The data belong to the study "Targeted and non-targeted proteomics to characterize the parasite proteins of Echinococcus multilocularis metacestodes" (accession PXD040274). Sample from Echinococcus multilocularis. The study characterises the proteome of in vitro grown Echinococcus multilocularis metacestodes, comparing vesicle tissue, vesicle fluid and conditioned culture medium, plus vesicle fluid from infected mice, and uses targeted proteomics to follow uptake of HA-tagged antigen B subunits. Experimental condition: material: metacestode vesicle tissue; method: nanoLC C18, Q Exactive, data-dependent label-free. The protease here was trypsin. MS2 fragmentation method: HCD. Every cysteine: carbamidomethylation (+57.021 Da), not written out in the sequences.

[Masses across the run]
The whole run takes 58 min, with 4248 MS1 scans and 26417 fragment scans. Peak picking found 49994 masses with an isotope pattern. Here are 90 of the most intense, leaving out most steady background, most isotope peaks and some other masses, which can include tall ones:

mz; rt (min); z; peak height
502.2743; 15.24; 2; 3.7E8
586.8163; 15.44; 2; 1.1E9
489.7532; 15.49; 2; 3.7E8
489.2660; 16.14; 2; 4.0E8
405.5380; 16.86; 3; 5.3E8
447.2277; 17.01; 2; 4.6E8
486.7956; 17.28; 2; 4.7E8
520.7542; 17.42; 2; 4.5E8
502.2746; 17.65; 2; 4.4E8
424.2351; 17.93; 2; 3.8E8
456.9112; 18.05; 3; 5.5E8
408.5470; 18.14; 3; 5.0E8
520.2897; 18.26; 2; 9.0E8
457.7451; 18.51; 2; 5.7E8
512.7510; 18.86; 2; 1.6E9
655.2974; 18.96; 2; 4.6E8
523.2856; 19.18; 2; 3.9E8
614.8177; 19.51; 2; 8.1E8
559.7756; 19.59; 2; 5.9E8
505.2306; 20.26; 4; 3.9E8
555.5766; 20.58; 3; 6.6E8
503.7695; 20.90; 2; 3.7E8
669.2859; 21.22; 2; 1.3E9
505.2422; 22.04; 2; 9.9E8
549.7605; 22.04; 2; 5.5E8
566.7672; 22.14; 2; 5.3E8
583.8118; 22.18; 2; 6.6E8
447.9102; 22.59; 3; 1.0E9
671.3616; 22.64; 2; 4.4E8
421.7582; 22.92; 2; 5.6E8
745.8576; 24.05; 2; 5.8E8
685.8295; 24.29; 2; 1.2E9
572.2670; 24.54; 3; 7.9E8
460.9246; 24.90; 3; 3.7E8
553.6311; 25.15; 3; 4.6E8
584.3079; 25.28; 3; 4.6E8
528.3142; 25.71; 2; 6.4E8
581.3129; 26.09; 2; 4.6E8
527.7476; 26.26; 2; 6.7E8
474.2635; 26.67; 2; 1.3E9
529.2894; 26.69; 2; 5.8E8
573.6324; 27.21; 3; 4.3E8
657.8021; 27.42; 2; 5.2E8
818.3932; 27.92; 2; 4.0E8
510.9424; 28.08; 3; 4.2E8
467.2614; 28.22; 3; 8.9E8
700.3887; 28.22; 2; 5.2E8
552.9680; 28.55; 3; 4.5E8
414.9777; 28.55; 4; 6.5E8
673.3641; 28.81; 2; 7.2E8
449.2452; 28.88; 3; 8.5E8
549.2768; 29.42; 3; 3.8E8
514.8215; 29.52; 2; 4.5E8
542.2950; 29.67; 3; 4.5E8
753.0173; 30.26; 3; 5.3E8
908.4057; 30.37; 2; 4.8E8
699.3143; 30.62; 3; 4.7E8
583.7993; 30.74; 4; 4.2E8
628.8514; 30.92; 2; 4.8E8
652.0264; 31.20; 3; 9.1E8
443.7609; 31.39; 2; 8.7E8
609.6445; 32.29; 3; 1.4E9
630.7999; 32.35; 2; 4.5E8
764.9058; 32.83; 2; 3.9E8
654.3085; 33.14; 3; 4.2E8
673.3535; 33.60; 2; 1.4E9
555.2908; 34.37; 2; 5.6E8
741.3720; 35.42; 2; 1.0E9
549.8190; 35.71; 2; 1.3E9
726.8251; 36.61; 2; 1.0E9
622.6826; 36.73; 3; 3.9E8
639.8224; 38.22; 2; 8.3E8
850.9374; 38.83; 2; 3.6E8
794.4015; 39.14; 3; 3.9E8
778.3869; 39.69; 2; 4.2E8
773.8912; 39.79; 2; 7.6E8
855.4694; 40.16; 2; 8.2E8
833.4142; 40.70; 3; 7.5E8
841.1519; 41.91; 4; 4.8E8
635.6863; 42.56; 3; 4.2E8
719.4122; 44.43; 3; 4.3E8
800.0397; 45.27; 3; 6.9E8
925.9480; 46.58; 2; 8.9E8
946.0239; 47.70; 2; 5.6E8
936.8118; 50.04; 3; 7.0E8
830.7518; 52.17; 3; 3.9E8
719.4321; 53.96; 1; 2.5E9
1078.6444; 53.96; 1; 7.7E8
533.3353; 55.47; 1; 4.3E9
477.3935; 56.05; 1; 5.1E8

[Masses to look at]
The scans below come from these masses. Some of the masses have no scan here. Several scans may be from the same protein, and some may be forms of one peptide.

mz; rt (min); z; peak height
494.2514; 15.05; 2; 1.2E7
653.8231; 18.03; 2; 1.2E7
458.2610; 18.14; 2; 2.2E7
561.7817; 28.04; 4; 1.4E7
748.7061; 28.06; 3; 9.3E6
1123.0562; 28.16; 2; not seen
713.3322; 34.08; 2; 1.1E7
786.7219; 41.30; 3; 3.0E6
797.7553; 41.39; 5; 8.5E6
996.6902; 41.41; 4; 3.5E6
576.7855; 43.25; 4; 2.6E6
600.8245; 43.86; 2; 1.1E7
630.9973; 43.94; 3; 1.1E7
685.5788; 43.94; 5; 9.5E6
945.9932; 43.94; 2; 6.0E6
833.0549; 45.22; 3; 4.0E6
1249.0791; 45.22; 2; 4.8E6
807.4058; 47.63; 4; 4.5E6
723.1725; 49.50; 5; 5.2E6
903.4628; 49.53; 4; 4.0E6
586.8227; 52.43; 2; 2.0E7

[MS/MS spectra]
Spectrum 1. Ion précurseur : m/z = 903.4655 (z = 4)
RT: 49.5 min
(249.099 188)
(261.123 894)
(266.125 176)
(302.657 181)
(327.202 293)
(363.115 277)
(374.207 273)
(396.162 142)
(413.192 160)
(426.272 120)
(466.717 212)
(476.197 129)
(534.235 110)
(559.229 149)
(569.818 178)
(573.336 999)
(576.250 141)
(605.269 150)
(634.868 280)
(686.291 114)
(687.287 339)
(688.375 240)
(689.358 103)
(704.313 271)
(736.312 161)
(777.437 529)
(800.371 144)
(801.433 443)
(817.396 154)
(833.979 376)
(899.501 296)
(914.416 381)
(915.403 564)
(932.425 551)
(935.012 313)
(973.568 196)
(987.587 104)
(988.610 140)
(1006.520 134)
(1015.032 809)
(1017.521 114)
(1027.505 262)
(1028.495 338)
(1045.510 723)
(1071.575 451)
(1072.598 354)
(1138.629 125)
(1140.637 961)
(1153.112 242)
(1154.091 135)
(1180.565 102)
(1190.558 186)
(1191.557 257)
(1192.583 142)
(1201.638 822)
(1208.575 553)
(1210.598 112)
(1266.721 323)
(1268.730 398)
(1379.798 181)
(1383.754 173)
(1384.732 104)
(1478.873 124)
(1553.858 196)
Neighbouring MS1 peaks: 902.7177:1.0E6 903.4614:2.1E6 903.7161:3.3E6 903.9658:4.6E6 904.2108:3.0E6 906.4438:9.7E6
Matched peaks:
b2-NH3: 249.099
internal-YP: 261.123
b2: 266.125
internal-CAM: 363.115
internal-LYP: 374.207
b3-NH3: 396.162
b3: 413.192
b7^2: 466.717
internal-ICAM: 476.197
internal-PYIC: 534.235
b4-NH3: 559.229
y5: 573.336
b4: 576.250
y11^2: 634.868
b5-NH3: 687.287
b5: 704.313
internal-PYICAM: 736.312
y14^2: 777.437
b6-NH3: 800.371
b6: 817.396
y15^2: 833.979
y16^2: 899.501
b7-H2O: 914.416
b7-NH3: 915.403
b7: 932.425
y17^2: 935.012
y18-NH3^2: 1006.520
y18^2: 1015.032
a8: 1017.521
b8-H2O: 1027.505
b8-NH3: 1028.495
b8: 1045.510
y19^2: 1071.575
y10: 1140.637
y20^2: 1153.112
b9-H2O: 1190.558
b9-NH3: 1191.557
y21^2: 1201.638
b9: 1208.575
y11: 1268.730
y12: 1383.754
y14: 1553.858
First choice: QHFYQIDLYPYICAMLGLDKPNKIDGLIDR selected as M+1
Certainty: 0.99

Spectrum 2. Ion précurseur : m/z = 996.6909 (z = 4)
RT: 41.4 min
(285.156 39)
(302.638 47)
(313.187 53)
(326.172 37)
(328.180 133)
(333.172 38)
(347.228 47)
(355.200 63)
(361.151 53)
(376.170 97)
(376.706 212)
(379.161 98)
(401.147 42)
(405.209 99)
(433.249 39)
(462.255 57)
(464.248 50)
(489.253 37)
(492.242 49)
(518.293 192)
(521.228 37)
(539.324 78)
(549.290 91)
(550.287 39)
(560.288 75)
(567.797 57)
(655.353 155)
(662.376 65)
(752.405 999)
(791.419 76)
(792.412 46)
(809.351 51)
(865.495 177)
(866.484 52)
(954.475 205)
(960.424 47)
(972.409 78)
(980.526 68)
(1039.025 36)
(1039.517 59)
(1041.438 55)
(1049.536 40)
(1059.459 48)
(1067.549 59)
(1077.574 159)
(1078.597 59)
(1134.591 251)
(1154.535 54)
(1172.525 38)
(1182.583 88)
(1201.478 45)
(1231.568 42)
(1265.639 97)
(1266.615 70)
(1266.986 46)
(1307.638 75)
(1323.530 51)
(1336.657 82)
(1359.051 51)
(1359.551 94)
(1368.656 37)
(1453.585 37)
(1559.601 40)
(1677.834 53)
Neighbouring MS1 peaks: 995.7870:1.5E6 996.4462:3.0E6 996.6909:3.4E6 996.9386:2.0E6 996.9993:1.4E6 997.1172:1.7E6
Matched peaks:
internal-PDI: 326.172
y5^2: 328.180
b3-H2O: 361.151
internal-PFM: 376.170
y6^2: 376.706
b3: 379.161
internal-MGPD: 401.147
y3: 405.209
y7^2: 433.249
a4: 464.248
internal-PFML: 489.253
b4: 492.242
y4: 518.293
internal-PFMLA: 560.288
y10^2: 567.797
y5: 655.353
y6: 752.405
y7: 865.495
y8: 980.526
y9: 1077.574
y10: 1134.591
b20^2: 1201.478
y11: 1265.639
b21^2: 1266.986
b22^2: 1323.530
y12: 1336.657
b23^2: 1359.051
b23^2 isotope: 1359.551
First choice: YTNLYGMHGYDNEESDMHPFMLAMGPDIPHLTER selected as M+2
Certainty: 0.90

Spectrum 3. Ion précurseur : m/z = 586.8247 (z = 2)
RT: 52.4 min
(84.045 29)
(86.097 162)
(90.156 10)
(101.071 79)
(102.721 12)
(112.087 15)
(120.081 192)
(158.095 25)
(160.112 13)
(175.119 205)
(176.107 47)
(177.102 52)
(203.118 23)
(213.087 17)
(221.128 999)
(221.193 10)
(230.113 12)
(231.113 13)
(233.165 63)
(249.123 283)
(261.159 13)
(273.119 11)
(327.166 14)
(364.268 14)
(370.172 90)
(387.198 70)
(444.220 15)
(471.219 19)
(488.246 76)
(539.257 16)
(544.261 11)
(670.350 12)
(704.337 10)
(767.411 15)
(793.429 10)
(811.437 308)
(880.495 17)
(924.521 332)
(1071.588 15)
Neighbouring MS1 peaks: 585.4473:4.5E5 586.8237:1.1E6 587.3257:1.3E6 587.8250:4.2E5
Matched peaks:
Imm-E-H2O: 84.045
Imm-Q: 101.071
Imm-R-NH3: 112.087
Imm-F: 120.081
a2: 221.128
b2-H2O: 231.113
b2: 249.123
y8: 924.521
y9: 1071.588
First choice: TFEQVPAPRK
Certainty: 0.60
Not ruled out: none of these, 0.40

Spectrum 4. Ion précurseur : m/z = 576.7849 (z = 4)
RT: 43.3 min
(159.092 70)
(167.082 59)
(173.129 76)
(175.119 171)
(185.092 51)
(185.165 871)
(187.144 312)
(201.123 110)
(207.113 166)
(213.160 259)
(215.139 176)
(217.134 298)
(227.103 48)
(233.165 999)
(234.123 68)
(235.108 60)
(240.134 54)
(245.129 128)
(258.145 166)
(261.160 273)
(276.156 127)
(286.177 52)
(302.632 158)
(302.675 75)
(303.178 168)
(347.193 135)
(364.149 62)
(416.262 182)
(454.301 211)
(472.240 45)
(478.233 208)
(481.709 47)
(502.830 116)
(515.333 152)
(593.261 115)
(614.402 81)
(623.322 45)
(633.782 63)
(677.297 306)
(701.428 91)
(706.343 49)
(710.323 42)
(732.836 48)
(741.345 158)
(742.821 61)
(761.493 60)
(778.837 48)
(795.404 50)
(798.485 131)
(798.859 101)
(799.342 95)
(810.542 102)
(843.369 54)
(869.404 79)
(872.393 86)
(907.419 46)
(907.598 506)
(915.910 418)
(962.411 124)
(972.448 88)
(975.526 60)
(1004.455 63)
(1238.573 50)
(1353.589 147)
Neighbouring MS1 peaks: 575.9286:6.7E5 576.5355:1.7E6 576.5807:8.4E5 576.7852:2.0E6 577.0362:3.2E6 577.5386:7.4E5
Matched peaks:
a2: 185.165
b2: 213.160
y2-H2O: 258.145
y2: 276.156
y3: 347.193
y4: 478.233
y5: 593.261
y6: 706.343
y12-NH3^2: 732.836
y12^2: 741.345
y13^2: 798.859
y7: 869.404
y14^2: 872.393
y15^2: 915.910
y16^2: 972.448
First choice: VLFISFDGFRHDYLDMAEK selected as M+1
Certainty: 0.99

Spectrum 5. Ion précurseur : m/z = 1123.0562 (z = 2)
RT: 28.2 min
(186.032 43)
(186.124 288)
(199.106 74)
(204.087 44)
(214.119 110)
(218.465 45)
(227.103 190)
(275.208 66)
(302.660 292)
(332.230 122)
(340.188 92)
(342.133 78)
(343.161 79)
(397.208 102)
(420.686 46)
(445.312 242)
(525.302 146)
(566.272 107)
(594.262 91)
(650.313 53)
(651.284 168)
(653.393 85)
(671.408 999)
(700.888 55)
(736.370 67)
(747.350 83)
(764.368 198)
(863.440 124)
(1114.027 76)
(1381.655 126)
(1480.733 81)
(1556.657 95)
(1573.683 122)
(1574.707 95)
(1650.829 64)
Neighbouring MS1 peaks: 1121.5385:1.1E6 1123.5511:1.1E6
Matched peaks:
a2: 186.124
internal-PE-CO: 199.106
b2: 214.119
internal-PE: 227.103
y2: 275.208
y3: 332.230
internal-PEL: 340.188
b3: 343.161
internal-PELG: 397.208
y4: 445.312
internal-PELGK: 525.302
b5: 594.262
b6: 651.284
y6-H2O: 653.393
y6: 671.408
a7: 736.370
b7-NH3: 747.350
b7: 764.368
b8: 863.440
prec-NH3^2: 1114.027
y13: 1480.733
b14-NH3: 1556.657
b14: 1573.683
y15: 1650.829
First choice: NVENHGLVGNNFYDPELGKK selected as M+1
Certainty: 0.99

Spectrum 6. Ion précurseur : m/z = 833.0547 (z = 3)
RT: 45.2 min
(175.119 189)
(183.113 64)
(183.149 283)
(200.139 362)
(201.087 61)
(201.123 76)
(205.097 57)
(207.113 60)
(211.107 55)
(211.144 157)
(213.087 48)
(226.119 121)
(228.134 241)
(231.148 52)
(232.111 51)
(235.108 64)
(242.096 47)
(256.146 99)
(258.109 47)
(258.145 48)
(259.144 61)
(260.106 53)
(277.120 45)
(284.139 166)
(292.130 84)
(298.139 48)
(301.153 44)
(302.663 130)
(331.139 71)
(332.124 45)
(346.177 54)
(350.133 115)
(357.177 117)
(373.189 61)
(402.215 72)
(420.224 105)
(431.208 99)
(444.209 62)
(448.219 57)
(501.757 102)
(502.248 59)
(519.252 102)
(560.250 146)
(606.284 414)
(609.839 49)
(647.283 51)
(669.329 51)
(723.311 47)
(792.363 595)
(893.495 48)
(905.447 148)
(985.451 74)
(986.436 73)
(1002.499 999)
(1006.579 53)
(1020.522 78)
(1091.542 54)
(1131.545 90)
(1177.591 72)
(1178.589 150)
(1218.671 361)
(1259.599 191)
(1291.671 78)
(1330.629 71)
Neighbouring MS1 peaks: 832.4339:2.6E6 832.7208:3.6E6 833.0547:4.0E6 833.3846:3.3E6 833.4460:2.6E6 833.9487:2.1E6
Matched peaks:
y1: 175.119
internal-PL-CO: 183.149
a2: 200.139
internal-AE: 201.087
internal-YA-CO: 207.113
b2-NH3: 211.107
internal-PL: 211.144
b2: 228.134
internal-YA: 235.108
internal-PW-CO: 256.146
internal-GAE: 258.109
internal-FE: 277.120
internal-PW: 284.139
internal-YAG: 292.130
internal-AEP: 298.139
b3: 357.177
internal-PWF: 431.208
b4: 444.209
y8^2: 501.757
y4: 519.252
internal-PWFE: 560.250
y5: 606.284
internal-PWFEY: 723.311
y6: 792.363
y7: 905.447
y8: 1002.499
y9: 1131.545
y11: 1259.599
y12: 1330.629
First choice: NLESPWFEYAGAEPLWSTNER selected as M+1
Certainty: 0.99

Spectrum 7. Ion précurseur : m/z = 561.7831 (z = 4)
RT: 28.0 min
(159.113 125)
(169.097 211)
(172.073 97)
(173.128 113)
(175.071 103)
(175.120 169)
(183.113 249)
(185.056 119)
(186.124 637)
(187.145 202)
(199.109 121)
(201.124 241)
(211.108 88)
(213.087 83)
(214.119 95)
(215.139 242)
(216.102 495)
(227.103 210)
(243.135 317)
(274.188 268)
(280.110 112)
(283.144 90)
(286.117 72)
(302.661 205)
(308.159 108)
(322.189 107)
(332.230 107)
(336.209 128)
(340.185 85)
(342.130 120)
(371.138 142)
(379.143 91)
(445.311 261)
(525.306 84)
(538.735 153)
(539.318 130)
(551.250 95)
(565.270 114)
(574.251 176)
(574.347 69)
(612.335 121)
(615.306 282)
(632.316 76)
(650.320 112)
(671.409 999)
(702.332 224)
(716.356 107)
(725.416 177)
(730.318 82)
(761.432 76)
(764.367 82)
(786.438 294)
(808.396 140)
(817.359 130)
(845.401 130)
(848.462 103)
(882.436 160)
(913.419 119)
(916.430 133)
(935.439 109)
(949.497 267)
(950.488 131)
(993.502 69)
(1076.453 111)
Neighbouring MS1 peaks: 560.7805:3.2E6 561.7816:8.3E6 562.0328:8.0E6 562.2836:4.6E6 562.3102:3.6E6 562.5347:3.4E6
Matched peaks:
a2: 186.124
b2: 214.119
y3: 332.230
y6^2: 336.209
internal-PEL: 340.185
internal-DPE: 342.130
y4: 445.311
internal-PELGK: 525.306
y5: 574.347
y6: 671.409
b7: 764.367
y7: 786.438
y8: 949.497
First choice: NVENHGLVGNNFYDPELGKK
Certainty: 0.90

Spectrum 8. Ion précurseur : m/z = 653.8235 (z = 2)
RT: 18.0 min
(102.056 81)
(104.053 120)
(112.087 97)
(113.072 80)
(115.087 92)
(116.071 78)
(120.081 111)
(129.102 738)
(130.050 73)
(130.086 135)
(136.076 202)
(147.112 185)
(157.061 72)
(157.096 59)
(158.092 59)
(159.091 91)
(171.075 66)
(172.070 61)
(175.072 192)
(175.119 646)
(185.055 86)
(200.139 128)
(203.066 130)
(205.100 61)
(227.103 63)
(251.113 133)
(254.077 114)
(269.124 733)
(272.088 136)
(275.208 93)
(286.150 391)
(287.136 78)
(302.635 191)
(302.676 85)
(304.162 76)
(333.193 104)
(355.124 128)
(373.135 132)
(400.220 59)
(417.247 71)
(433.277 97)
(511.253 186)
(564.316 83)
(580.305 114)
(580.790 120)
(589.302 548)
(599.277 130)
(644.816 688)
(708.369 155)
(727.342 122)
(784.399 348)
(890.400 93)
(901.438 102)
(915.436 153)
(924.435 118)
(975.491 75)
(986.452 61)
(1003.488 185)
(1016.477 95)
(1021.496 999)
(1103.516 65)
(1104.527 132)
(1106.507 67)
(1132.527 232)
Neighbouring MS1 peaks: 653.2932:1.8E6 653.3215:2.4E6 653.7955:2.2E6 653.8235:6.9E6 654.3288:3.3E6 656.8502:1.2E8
Matched peaks:
a1: 102.056
Imm-R-NH3: 112.087
Imm-Y: 136.076
y1-NH3: 158.092
y1: 175.119
b2-NH3: 269.124
b2: 286.150
y2-NH3: 287.136
y2: 304.162
y3-NH3: 400.220
y3: 417.247
y8^2: 511.253
y4: 580.305
y9-NH3^2: 580.790
y9^2: 589.302
b5: 599.277
prec-H2O^2: 644.816
y5: 708.369
b6: 727.342
b7: 890.400
y7: 924.435
a8: 975.491
b8-NH3: 986.452
b8: 1003.488
y8: 1021.496
a9: 1104.527
b9: 1132.527
First choice: ERPSEQYLER
Certainty: 0.99
Further peaks fit a co-eluting peptide: DSSTMGYMSAKK/2 at m/z 653.29, with y1 147.112, b2 203.066, y2 275.208, y4 433.277, y5 564.316, y7 784.399, y10 1103.516

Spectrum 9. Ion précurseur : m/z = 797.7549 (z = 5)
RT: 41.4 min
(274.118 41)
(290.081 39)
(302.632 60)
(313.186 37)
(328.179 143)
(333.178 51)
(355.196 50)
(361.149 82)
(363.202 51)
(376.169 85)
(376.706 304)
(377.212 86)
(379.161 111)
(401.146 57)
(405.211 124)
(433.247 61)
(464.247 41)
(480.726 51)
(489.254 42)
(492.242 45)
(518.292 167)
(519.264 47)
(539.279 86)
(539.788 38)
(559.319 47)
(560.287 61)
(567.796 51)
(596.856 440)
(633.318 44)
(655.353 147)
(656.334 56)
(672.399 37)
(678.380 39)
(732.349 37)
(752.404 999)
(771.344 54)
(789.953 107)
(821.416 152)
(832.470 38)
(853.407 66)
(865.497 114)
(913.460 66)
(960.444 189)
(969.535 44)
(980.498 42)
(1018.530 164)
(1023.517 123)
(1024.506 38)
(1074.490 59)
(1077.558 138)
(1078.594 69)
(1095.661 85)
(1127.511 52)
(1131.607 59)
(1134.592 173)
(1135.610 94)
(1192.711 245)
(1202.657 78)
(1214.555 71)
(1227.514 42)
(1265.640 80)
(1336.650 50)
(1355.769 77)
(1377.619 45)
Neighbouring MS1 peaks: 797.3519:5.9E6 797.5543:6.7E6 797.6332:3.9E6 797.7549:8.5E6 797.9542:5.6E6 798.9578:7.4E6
Matched peaks:
y5^2: 328.179
b3-H2O: 361.149
internal-PFM: 376.169
y6^2: 376.706
b3: 379.161
internal-MGPD: 401.146
y3: 405.211
y7^2: 433.247
a4: 464.247
internal-PFML: 489.254
b4: 492.242
y4: 518.292
y9^2: 539.279
internal-PFMLA: 560.287
y10^2: 567.796
y11^2: 633.318
y5: 655.353
y6: 752.404
y7: 865.497
y8: 980.498
y9: 1077.558
y10: 1134.592
y11: 1265.640
y12: 1336.650
First choice: YTNLYGMHGYDNEESDMHPFMLAMGPDIPHLTER selected as M+3
Certainty: 0.85
Not ruled out: none of these, 0.15

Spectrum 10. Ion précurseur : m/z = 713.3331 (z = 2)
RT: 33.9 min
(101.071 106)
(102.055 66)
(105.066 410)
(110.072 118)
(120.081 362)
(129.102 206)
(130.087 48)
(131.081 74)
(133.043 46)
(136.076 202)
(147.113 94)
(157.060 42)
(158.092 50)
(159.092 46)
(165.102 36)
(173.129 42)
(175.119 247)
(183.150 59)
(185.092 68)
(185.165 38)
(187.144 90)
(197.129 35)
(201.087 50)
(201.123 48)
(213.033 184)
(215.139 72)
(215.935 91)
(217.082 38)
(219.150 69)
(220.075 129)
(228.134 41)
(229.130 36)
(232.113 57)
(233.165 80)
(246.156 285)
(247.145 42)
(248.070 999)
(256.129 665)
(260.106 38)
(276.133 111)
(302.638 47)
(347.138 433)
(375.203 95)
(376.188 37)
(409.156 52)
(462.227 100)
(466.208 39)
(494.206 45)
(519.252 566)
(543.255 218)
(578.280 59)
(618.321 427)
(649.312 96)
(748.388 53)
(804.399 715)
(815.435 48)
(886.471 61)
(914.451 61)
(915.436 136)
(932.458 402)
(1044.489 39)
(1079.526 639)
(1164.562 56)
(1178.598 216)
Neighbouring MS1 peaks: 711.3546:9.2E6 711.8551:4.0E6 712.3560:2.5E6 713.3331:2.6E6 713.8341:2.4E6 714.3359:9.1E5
Matched peaks:
Imm-Q: 101.071
Imm-E: 102.055
Imm-F: 120.081
Imm-C(cam): 133.043
y1-NH3: 158.092
Imm-W: 159.092
y1: 175.119
internal-EA: 201.087
internal-SE: 217.082
internal-VF-CO: 219.150
a2: 220.075
y2-NH3: 229.130
internal-CV-CO: 232.113
y2: 246.156
internal-VF: 247.145
b2: 248.070
internal-CV: 260.106
internal-FQ: 276.133
b3: 347.138
internal-VFQ: 375.203
y4: 462.227
a4: 466.208
b4: 494.206
y5: 519.252
y6: 618.321
y7: 804.399
y8-H2O: 914.451
y8-NH3: 915.436
y8: 932.458
y9: 1079.526
y10: 1178.598
First choice: SCVFQWVGSEAR
Certainty: 0.99

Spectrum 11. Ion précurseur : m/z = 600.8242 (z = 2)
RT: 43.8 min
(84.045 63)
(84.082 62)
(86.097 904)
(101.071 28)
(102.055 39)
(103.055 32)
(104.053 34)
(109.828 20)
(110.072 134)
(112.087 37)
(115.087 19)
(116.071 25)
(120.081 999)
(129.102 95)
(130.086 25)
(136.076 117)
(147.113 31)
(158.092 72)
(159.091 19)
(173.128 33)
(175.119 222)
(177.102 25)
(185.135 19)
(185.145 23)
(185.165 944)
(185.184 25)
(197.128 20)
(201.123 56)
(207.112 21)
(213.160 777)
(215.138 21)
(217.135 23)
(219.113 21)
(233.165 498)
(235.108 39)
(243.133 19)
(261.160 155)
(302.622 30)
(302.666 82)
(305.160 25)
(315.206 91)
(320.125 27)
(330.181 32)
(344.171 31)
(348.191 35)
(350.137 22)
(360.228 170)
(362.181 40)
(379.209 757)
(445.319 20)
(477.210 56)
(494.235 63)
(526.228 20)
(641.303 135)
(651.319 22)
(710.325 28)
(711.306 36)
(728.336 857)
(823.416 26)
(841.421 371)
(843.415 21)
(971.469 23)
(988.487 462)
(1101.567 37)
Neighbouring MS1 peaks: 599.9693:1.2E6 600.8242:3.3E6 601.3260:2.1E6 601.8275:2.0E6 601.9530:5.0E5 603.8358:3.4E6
Matched peaks:
Imm-L/I: 86.097
Imm-R-NH3: 112.087
Imm-F: 120.081
y1-NH3: 158.092
internal-IS-CO: 173.128
y1: 175.119
a2: 185.165
internal-IS: 201.123
internal-SF-CO: 207.112
b2: 213.160
internal-LF-CO: 233.165
internal-SF: 235.108
internal-LF: 261.160
y2-NH3: 305.160
internal-FDG: 320.125
internal-FIS-H2O: 330.181
internal-FIS: 348.191
internal-SFD: 350.137
b3: 360.228
y3-NH3: 362.181
y3: 379.209
y4-NH3: 477.210
y4: 494.235
y5: 641.303
y6-H2O: 710.325
y6-NH3: 711.306
y6: 728.336
y7-H2O: 823.416
y7: 841.421
y8-NH3: 971.469
y8: 988.487
y9: 1101.567
First choice: VLFISFDGFR
Certainty: 0.99

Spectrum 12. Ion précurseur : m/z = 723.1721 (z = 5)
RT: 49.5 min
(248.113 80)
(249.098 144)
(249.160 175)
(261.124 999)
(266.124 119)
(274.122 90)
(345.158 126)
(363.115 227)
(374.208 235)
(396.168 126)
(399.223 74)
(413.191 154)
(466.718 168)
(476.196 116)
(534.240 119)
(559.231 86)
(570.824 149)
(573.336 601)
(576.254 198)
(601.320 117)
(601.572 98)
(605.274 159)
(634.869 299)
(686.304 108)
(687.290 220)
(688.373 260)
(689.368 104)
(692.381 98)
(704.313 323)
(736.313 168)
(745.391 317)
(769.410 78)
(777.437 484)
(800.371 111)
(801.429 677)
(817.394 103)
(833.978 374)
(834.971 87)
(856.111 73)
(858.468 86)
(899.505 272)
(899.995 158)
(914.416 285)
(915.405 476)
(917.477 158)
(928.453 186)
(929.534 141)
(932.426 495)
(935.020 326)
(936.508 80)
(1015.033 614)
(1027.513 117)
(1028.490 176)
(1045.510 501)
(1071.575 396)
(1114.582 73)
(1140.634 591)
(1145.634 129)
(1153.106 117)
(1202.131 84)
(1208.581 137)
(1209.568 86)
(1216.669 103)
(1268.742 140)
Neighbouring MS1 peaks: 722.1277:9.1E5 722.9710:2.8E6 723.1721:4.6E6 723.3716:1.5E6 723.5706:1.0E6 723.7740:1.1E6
Matched peaks:
b2-H2O: 248.113
b2-NH3: 249.098
internal-YP: 261.124
b2: 266.124
internal-IC: 274.122
internal-ICA: 345.158
internal-CAM: 363.115
internal-LYP: 374.208
b3-NH3: 396.168
internal-LGLD: 399.223
b3: 413.191
b7^2: 466.718
internal-ICAM: 476.196
internal-PYIC: 534.240
b4-NH3: 559.231
y10^2: 570.824
y5: 573.336
b4: 576.254
internal-PYICA: 605.274
y11^2: 634.869
b5-H2O: 686.304
b5-NH3: 687.290
y6: 688.373
y12^2: 692.381
b5: 704.313
internal-PYICAM: 736.313
y14^2: 777.437
b6-NH3: 800.371
y21^3: 801.429
b6: 817.394
y15^2: 833.978
y16^2: 899.505
b7-H2O: 914.416
b7-NH3: 915.405
y8: 929.534
b7: 932.426
y17^2: 935.020
y18^2: 1015.033
b8-H2O: 1027.513
b8-NH3: 1028.490
b8: 1045.510
y19^2: 1071.575
y10: 1140.634
y20^2: 1153.106
b9: 1208.581
y11: 1268.742
First choice: QHFYQIDLYPYICAMLGLDKPNKIDGLIDR selected as M+2
Certainty: 0.99

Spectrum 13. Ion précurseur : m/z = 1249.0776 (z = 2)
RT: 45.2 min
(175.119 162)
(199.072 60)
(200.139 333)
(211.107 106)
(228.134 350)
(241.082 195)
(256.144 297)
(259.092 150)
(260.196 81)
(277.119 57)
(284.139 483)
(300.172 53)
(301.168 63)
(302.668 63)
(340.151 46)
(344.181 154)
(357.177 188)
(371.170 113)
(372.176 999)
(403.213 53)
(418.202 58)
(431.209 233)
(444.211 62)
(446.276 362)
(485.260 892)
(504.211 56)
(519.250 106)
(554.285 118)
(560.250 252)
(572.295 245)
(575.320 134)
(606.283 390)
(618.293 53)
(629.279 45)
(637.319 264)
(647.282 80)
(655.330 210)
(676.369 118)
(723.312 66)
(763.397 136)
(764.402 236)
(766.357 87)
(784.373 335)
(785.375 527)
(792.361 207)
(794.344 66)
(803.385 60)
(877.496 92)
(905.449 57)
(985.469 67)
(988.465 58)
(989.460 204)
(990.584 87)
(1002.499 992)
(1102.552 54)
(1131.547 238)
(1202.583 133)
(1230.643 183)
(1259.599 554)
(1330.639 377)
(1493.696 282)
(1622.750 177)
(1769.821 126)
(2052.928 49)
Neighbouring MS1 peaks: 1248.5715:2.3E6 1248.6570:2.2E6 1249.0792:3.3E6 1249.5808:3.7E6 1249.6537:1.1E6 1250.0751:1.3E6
Matched peaks:
y1: 175.119
a2: 200.139
b2-NH3: 211.107
b2: 228.134
b3-NH3: 340.151
b3: 357.177
internal-SPW: 371.170
y3: 418.202
internal-PWF: 431.209
b4: 444.211
y4: 519.250
internal-PWFE: 560.250
y5: 606.283
internal-PWFEY: 723.312
y6: 792.361
y7: 905.449
y8-NH3: 985.469
y8: 1002.499
y9: 1131.547
y10: 1202.583
y11: 1259.599
y12: 1330.639
y13: 1493.696
y14: 1622.750
y15: 1769.821
y17: 2052.928
First choice: NLESPWFEYAGAEPLWSTNER selected as M+1
Certainty: 0.99

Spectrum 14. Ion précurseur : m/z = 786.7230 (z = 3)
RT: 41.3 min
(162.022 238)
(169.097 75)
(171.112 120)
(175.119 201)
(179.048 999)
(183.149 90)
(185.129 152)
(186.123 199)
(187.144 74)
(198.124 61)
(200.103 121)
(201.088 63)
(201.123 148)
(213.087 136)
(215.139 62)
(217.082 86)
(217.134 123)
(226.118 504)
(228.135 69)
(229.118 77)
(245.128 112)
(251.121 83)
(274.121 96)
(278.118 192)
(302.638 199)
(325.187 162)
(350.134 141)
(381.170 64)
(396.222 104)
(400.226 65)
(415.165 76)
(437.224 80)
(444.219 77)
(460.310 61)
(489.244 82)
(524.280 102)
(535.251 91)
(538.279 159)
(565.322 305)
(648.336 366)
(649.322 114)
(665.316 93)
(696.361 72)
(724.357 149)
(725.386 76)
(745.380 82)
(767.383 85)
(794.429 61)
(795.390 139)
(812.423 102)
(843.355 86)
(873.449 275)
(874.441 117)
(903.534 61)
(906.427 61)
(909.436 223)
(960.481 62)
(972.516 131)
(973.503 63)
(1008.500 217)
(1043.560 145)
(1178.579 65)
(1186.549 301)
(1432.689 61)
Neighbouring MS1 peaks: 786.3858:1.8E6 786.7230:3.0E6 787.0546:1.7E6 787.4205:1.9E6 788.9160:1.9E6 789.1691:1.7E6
Matched peaks: -
First choice: unidentified

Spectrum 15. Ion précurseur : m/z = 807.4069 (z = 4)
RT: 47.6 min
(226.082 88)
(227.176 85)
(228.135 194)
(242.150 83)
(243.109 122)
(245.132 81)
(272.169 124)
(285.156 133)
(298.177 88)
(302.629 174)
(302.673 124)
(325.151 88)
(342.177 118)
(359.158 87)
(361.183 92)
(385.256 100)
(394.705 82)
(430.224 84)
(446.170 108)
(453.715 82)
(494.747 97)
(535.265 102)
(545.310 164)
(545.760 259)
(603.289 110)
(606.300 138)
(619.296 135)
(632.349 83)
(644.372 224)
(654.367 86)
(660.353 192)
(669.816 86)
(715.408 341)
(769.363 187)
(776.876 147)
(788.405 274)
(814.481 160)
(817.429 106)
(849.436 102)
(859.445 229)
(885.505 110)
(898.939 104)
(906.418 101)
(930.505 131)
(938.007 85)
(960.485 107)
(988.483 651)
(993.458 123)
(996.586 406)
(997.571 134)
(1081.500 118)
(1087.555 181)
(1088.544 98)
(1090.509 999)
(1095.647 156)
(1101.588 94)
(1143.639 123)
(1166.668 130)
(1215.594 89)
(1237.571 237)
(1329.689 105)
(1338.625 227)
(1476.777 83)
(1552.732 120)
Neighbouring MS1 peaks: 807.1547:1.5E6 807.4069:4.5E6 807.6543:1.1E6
Matched peaks:
internal-VQ: 228.135
internal-QN: 243.109
internal-MI: 245.132
internal-VQN: 342.177
b7^2: 394.705
b8^2: 430.224
y8^2: 453.715
b9^2: 494.747
y5: 535.265
y10^2: 545.760
y6: 606.300
y11^2: 619.296
a6: 632.349
b6: 660.353
y12^2: 669.816
y7: 769.363
y14^2: 776.876
b7: 788.405
b8: 859.445
y16^2: 898.939
y8: 906.418
a9: 960.485
b9: 988.483
y9: 993.458
b10: 1087.555
y10: 1090.509
b11: 1215.594
y11: 1237.571
y12: 1338.625
y14: 1552.732
First choice: IRDAGFQAEVQNVMITLTFPSHYAMATGR selected as M+2
Certainty: 0.98

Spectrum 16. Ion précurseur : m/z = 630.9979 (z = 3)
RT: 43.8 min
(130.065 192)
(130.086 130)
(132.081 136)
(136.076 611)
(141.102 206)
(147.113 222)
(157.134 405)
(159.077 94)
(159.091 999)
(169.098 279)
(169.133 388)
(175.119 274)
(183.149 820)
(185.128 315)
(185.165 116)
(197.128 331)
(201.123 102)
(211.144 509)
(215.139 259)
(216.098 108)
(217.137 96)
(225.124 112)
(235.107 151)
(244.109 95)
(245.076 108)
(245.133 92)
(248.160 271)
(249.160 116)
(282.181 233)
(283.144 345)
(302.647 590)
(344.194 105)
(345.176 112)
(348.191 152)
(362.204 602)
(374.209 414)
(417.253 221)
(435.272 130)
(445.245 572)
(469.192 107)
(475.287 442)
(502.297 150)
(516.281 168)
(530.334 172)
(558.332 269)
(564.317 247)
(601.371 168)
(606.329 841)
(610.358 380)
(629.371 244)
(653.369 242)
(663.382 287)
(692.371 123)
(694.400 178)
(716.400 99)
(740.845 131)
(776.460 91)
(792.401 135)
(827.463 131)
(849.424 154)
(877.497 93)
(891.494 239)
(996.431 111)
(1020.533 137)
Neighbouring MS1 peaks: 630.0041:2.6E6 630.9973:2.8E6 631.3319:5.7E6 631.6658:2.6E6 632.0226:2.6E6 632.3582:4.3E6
Matched peaks:
y1-NH3: 130.086
Imm-Y: 136.076
y1: 147.113
a2: 157.134
Imm-W: 159.091
b2: 185.128
y2: 248.160
b3: 282.181
y3-H2O: 344.194
y3-NH3: 345.176
internal-IYA: 348.191
y3: 362.204
internal-PIY: 374.209
internal-APIY: 445.245
y4: 475.287
a5: 530.334
b5: 558.332
a6: 601.371
y5: 606.329
b6: 629.371
y6: 792.401
y7: 849.424
First choice: IAPIYAIADNGWMINTK
Certainty: 0.99

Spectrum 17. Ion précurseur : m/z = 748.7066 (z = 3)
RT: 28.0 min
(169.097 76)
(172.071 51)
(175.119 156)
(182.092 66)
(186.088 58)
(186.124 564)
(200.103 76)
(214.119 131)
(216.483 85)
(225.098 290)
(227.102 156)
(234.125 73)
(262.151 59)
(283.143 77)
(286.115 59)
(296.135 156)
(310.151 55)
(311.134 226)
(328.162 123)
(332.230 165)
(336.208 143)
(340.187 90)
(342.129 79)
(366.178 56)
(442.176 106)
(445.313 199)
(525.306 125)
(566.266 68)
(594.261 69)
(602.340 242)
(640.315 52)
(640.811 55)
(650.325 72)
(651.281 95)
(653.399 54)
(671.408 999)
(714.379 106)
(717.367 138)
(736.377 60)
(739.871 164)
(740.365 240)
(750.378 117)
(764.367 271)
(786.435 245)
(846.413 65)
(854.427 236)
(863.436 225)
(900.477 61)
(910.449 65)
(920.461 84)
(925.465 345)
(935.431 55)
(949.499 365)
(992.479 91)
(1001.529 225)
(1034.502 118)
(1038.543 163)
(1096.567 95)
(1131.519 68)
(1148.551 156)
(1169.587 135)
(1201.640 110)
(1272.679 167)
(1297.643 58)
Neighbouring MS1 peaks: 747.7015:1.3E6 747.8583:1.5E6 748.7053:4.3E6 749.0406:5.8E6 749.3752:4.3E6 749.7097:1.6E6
Same neutral mass as scan 7, at another charge and at about the same time. Shared peaks include scan 7's b2, b7, y3, y4, y6, y6^2, y7 and y8.
Matched peaks:
internal-GN: 172.071
a2: 186.124
b2: 214.119
internal-PE: 227.102
internal-GNN: 286.115
y3: 332.230
y6^2: 336.208
internal-PEL: 340.187
internal-DPE: 342.129
y4: 445.313
internal-PELGK: 525.306
b11-NH3^2: 566.266
b5: 594.261
b6: 651.281
y6-H2O: 653.399
y6: 671.408
a7: 736.377
b7: 764.367
y7: 786.435
b8-NH3: 846.413
b8: 863.436
b9: 920.461
y8: 949.499
b10: 1034.502
y9: 1096.567
b11-NH3: 1131.519
b11: 1148.551
First choice: NVENHGLVGNNFYDPELGKK
Certainty: 0.98

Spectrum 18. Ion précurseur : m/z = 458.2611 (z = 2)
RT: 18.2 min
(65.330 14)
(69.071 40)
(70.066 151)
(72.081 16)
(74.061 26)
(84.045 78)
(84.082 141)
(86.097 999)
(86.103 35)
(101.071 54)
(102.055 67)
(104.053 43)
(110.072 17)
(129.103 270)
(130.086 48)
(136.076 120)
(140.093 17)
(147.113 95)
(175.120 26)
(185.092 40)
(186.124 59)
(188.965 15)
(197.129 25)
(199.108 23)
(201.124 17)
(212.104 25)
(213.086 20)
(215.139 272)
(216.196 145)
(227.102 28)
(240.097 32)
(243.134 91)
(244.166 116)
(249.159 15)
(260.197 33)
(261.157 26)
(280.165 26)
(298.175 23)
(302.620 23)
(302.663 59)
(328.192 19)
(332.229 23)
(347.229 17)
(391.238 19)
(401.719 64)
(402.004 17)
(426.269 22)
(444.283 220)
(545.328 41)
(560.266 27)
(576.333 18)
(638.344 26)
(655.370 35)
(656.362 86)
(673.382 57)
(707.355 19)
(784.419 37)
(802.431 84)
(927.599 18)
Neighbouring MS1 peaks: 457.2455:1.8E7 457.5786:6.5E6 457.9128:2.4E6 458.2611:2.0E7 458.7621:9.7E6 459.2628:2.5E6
Matched peaks:
Imm-P: 70.066
Imm-T: 74.061
Imm-E-H2O: 84.045
Imm-K-NH3: 84.082
Imm-L/I: 86.097
Imm-Q: 101.071
Imm-E: 102.055
y1-H2O: 129.103
y1-NH3: 130.086
y1: 147.113
internal-PS: 185.092
internal-TP: 199.108
internal-SL: 201.124
a2: 215.139
b2: 243.134
y2: 260.197
internal-PSL-H2O: 280.165
internal-PSL: 298.175
y6-H2O^2: 328.192
y3: 347.229
y7^2: 401.719
y4-H2O: 426.269
y4: 444.283
y5: 545.328
y6-NH3: 656.362
y6: 673.382
y7-H2O: 784.419
y7: 802.431
First choice: IEQTPSLK
Certainty: 0.99

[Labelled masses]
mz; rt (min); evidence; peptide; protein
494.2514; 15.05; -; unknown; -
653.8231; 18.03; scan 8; ERPSEQYLER; Ectonucleotide pyrophosphatase:phosphodiesterase (A0A068YFN7)
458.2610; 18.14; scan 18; IEQTPSLK; Ectonucleotide pyrophosphatase:phosphodiesterase (A0A068YFN7)
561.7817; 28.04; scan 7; NVENHGLVGNNFYDPELGKK; Ectonucleotide pyrophosphatase:phosphodiesterase (A0A068YFN7)
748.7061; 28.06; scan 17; NVENHGLVGNNFYDPELGKK; Ectonucleotide pyrophosphatase:phosphodiesterase (A0A068YFN7)
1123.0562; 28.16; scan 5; NVENHGLVGNNFYDPELGKK selected as M+1; Ectonucleotide pyrophosphatase:phosphodiesterase (A0A068YFN7)
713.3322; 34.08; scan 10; SCVFQWVGSEAR; Ectonucleotide pyrophosphatase:phosphodiesterase (A0A068YFN7)
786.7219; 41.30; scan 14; unknown; -
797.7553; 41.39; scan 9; YTNLYGMHGYDNEESDMHPFMLAMGPDIPHLTER selected as M+3; Ectonucleotide pyrophosphatase:phosphodiesterase (A0A068YFN7)
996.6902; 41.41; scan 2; YTNLYGMHGYDNEESDMHPFMLAMGPDIPHLTER selected as M+2; Ectonucleotide pyrophosphatase:phosphodiesterase (A0A068YFN7)
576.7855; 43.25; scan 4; VLFISFDGFRHDYLDMAEK selected as M+1; Ectonucleotide pyrophosphatase:phosphodiesterase (A0A068YFN7)
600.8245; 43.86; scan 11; VLFISFDGFR; Ectonucleotide pyrophosphatase:phosphodiesterase (A0A068YFN7)
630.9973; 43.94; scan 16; IAPIYAIADNGWMINTK; Ectonucleotide pyrophosphatase:phosphodiesterase (A0A068YFN7)
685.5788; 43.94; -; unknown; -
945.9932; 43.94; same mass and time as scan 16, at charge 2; IAPIYAIADNGWMINTK; Ectonucleotide pyrophosphatase:phosphodiesterase (A0A068YFN7)
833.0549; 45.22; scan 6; NLESPWFEYAGAEPLWSTNER selected as M+1; Ectonucleotide pyrophosphatase:phosphodiesterase (A0A068YFN7)
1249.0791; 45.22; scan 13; NLESPWFEYAGAEPLWSTNER selected as M+1; Ectonucleotide pyrophosphatase:phosphodiesterase (A0A068YFN7)
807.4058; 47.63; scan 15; IRDAGFQAEVQNVMITLTFPSHYAMATGR selected as M+2; Ectonucleotide pyrophosphatase:phosphodiesterase (A0A068YFN7)
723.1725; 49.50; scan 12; QHFYQIDLYPYICAMLGLDKPNKIDGLIDR selected as M+2; Ectonucleotide pyrophosphatase:phosphodiesterase (A0A068YFN7)
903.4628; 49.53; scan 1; QHFYQIDLYPYICAMLGLDKPNKIDGLIDR selected as M+1; Ectonucleotide pyrophosphatase:phosphodiesterase (A0A068YFN7)
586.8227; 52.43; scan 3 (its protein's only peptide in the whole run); TFEQVPAPRK (uncertain); Dynein heavy chain (A0A087W1Z8), if the peptide is right (rests on one peptide)

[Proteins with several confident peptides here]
- Scans 1, 2, 4, 5, 6, 7, 8, 9, 10, 11, 12, 13, 15, 16, 17 and 18: 11 peptides of Ectonucleotide pyrophosphatase:phosphodiesterase (EmuJ_001136200, A0A068YFN7). These scans cover residues 25-43, 54-102, 111-131, 136-147, 224-231, 321-337, 341-404 and 411-420 of its 431 residues.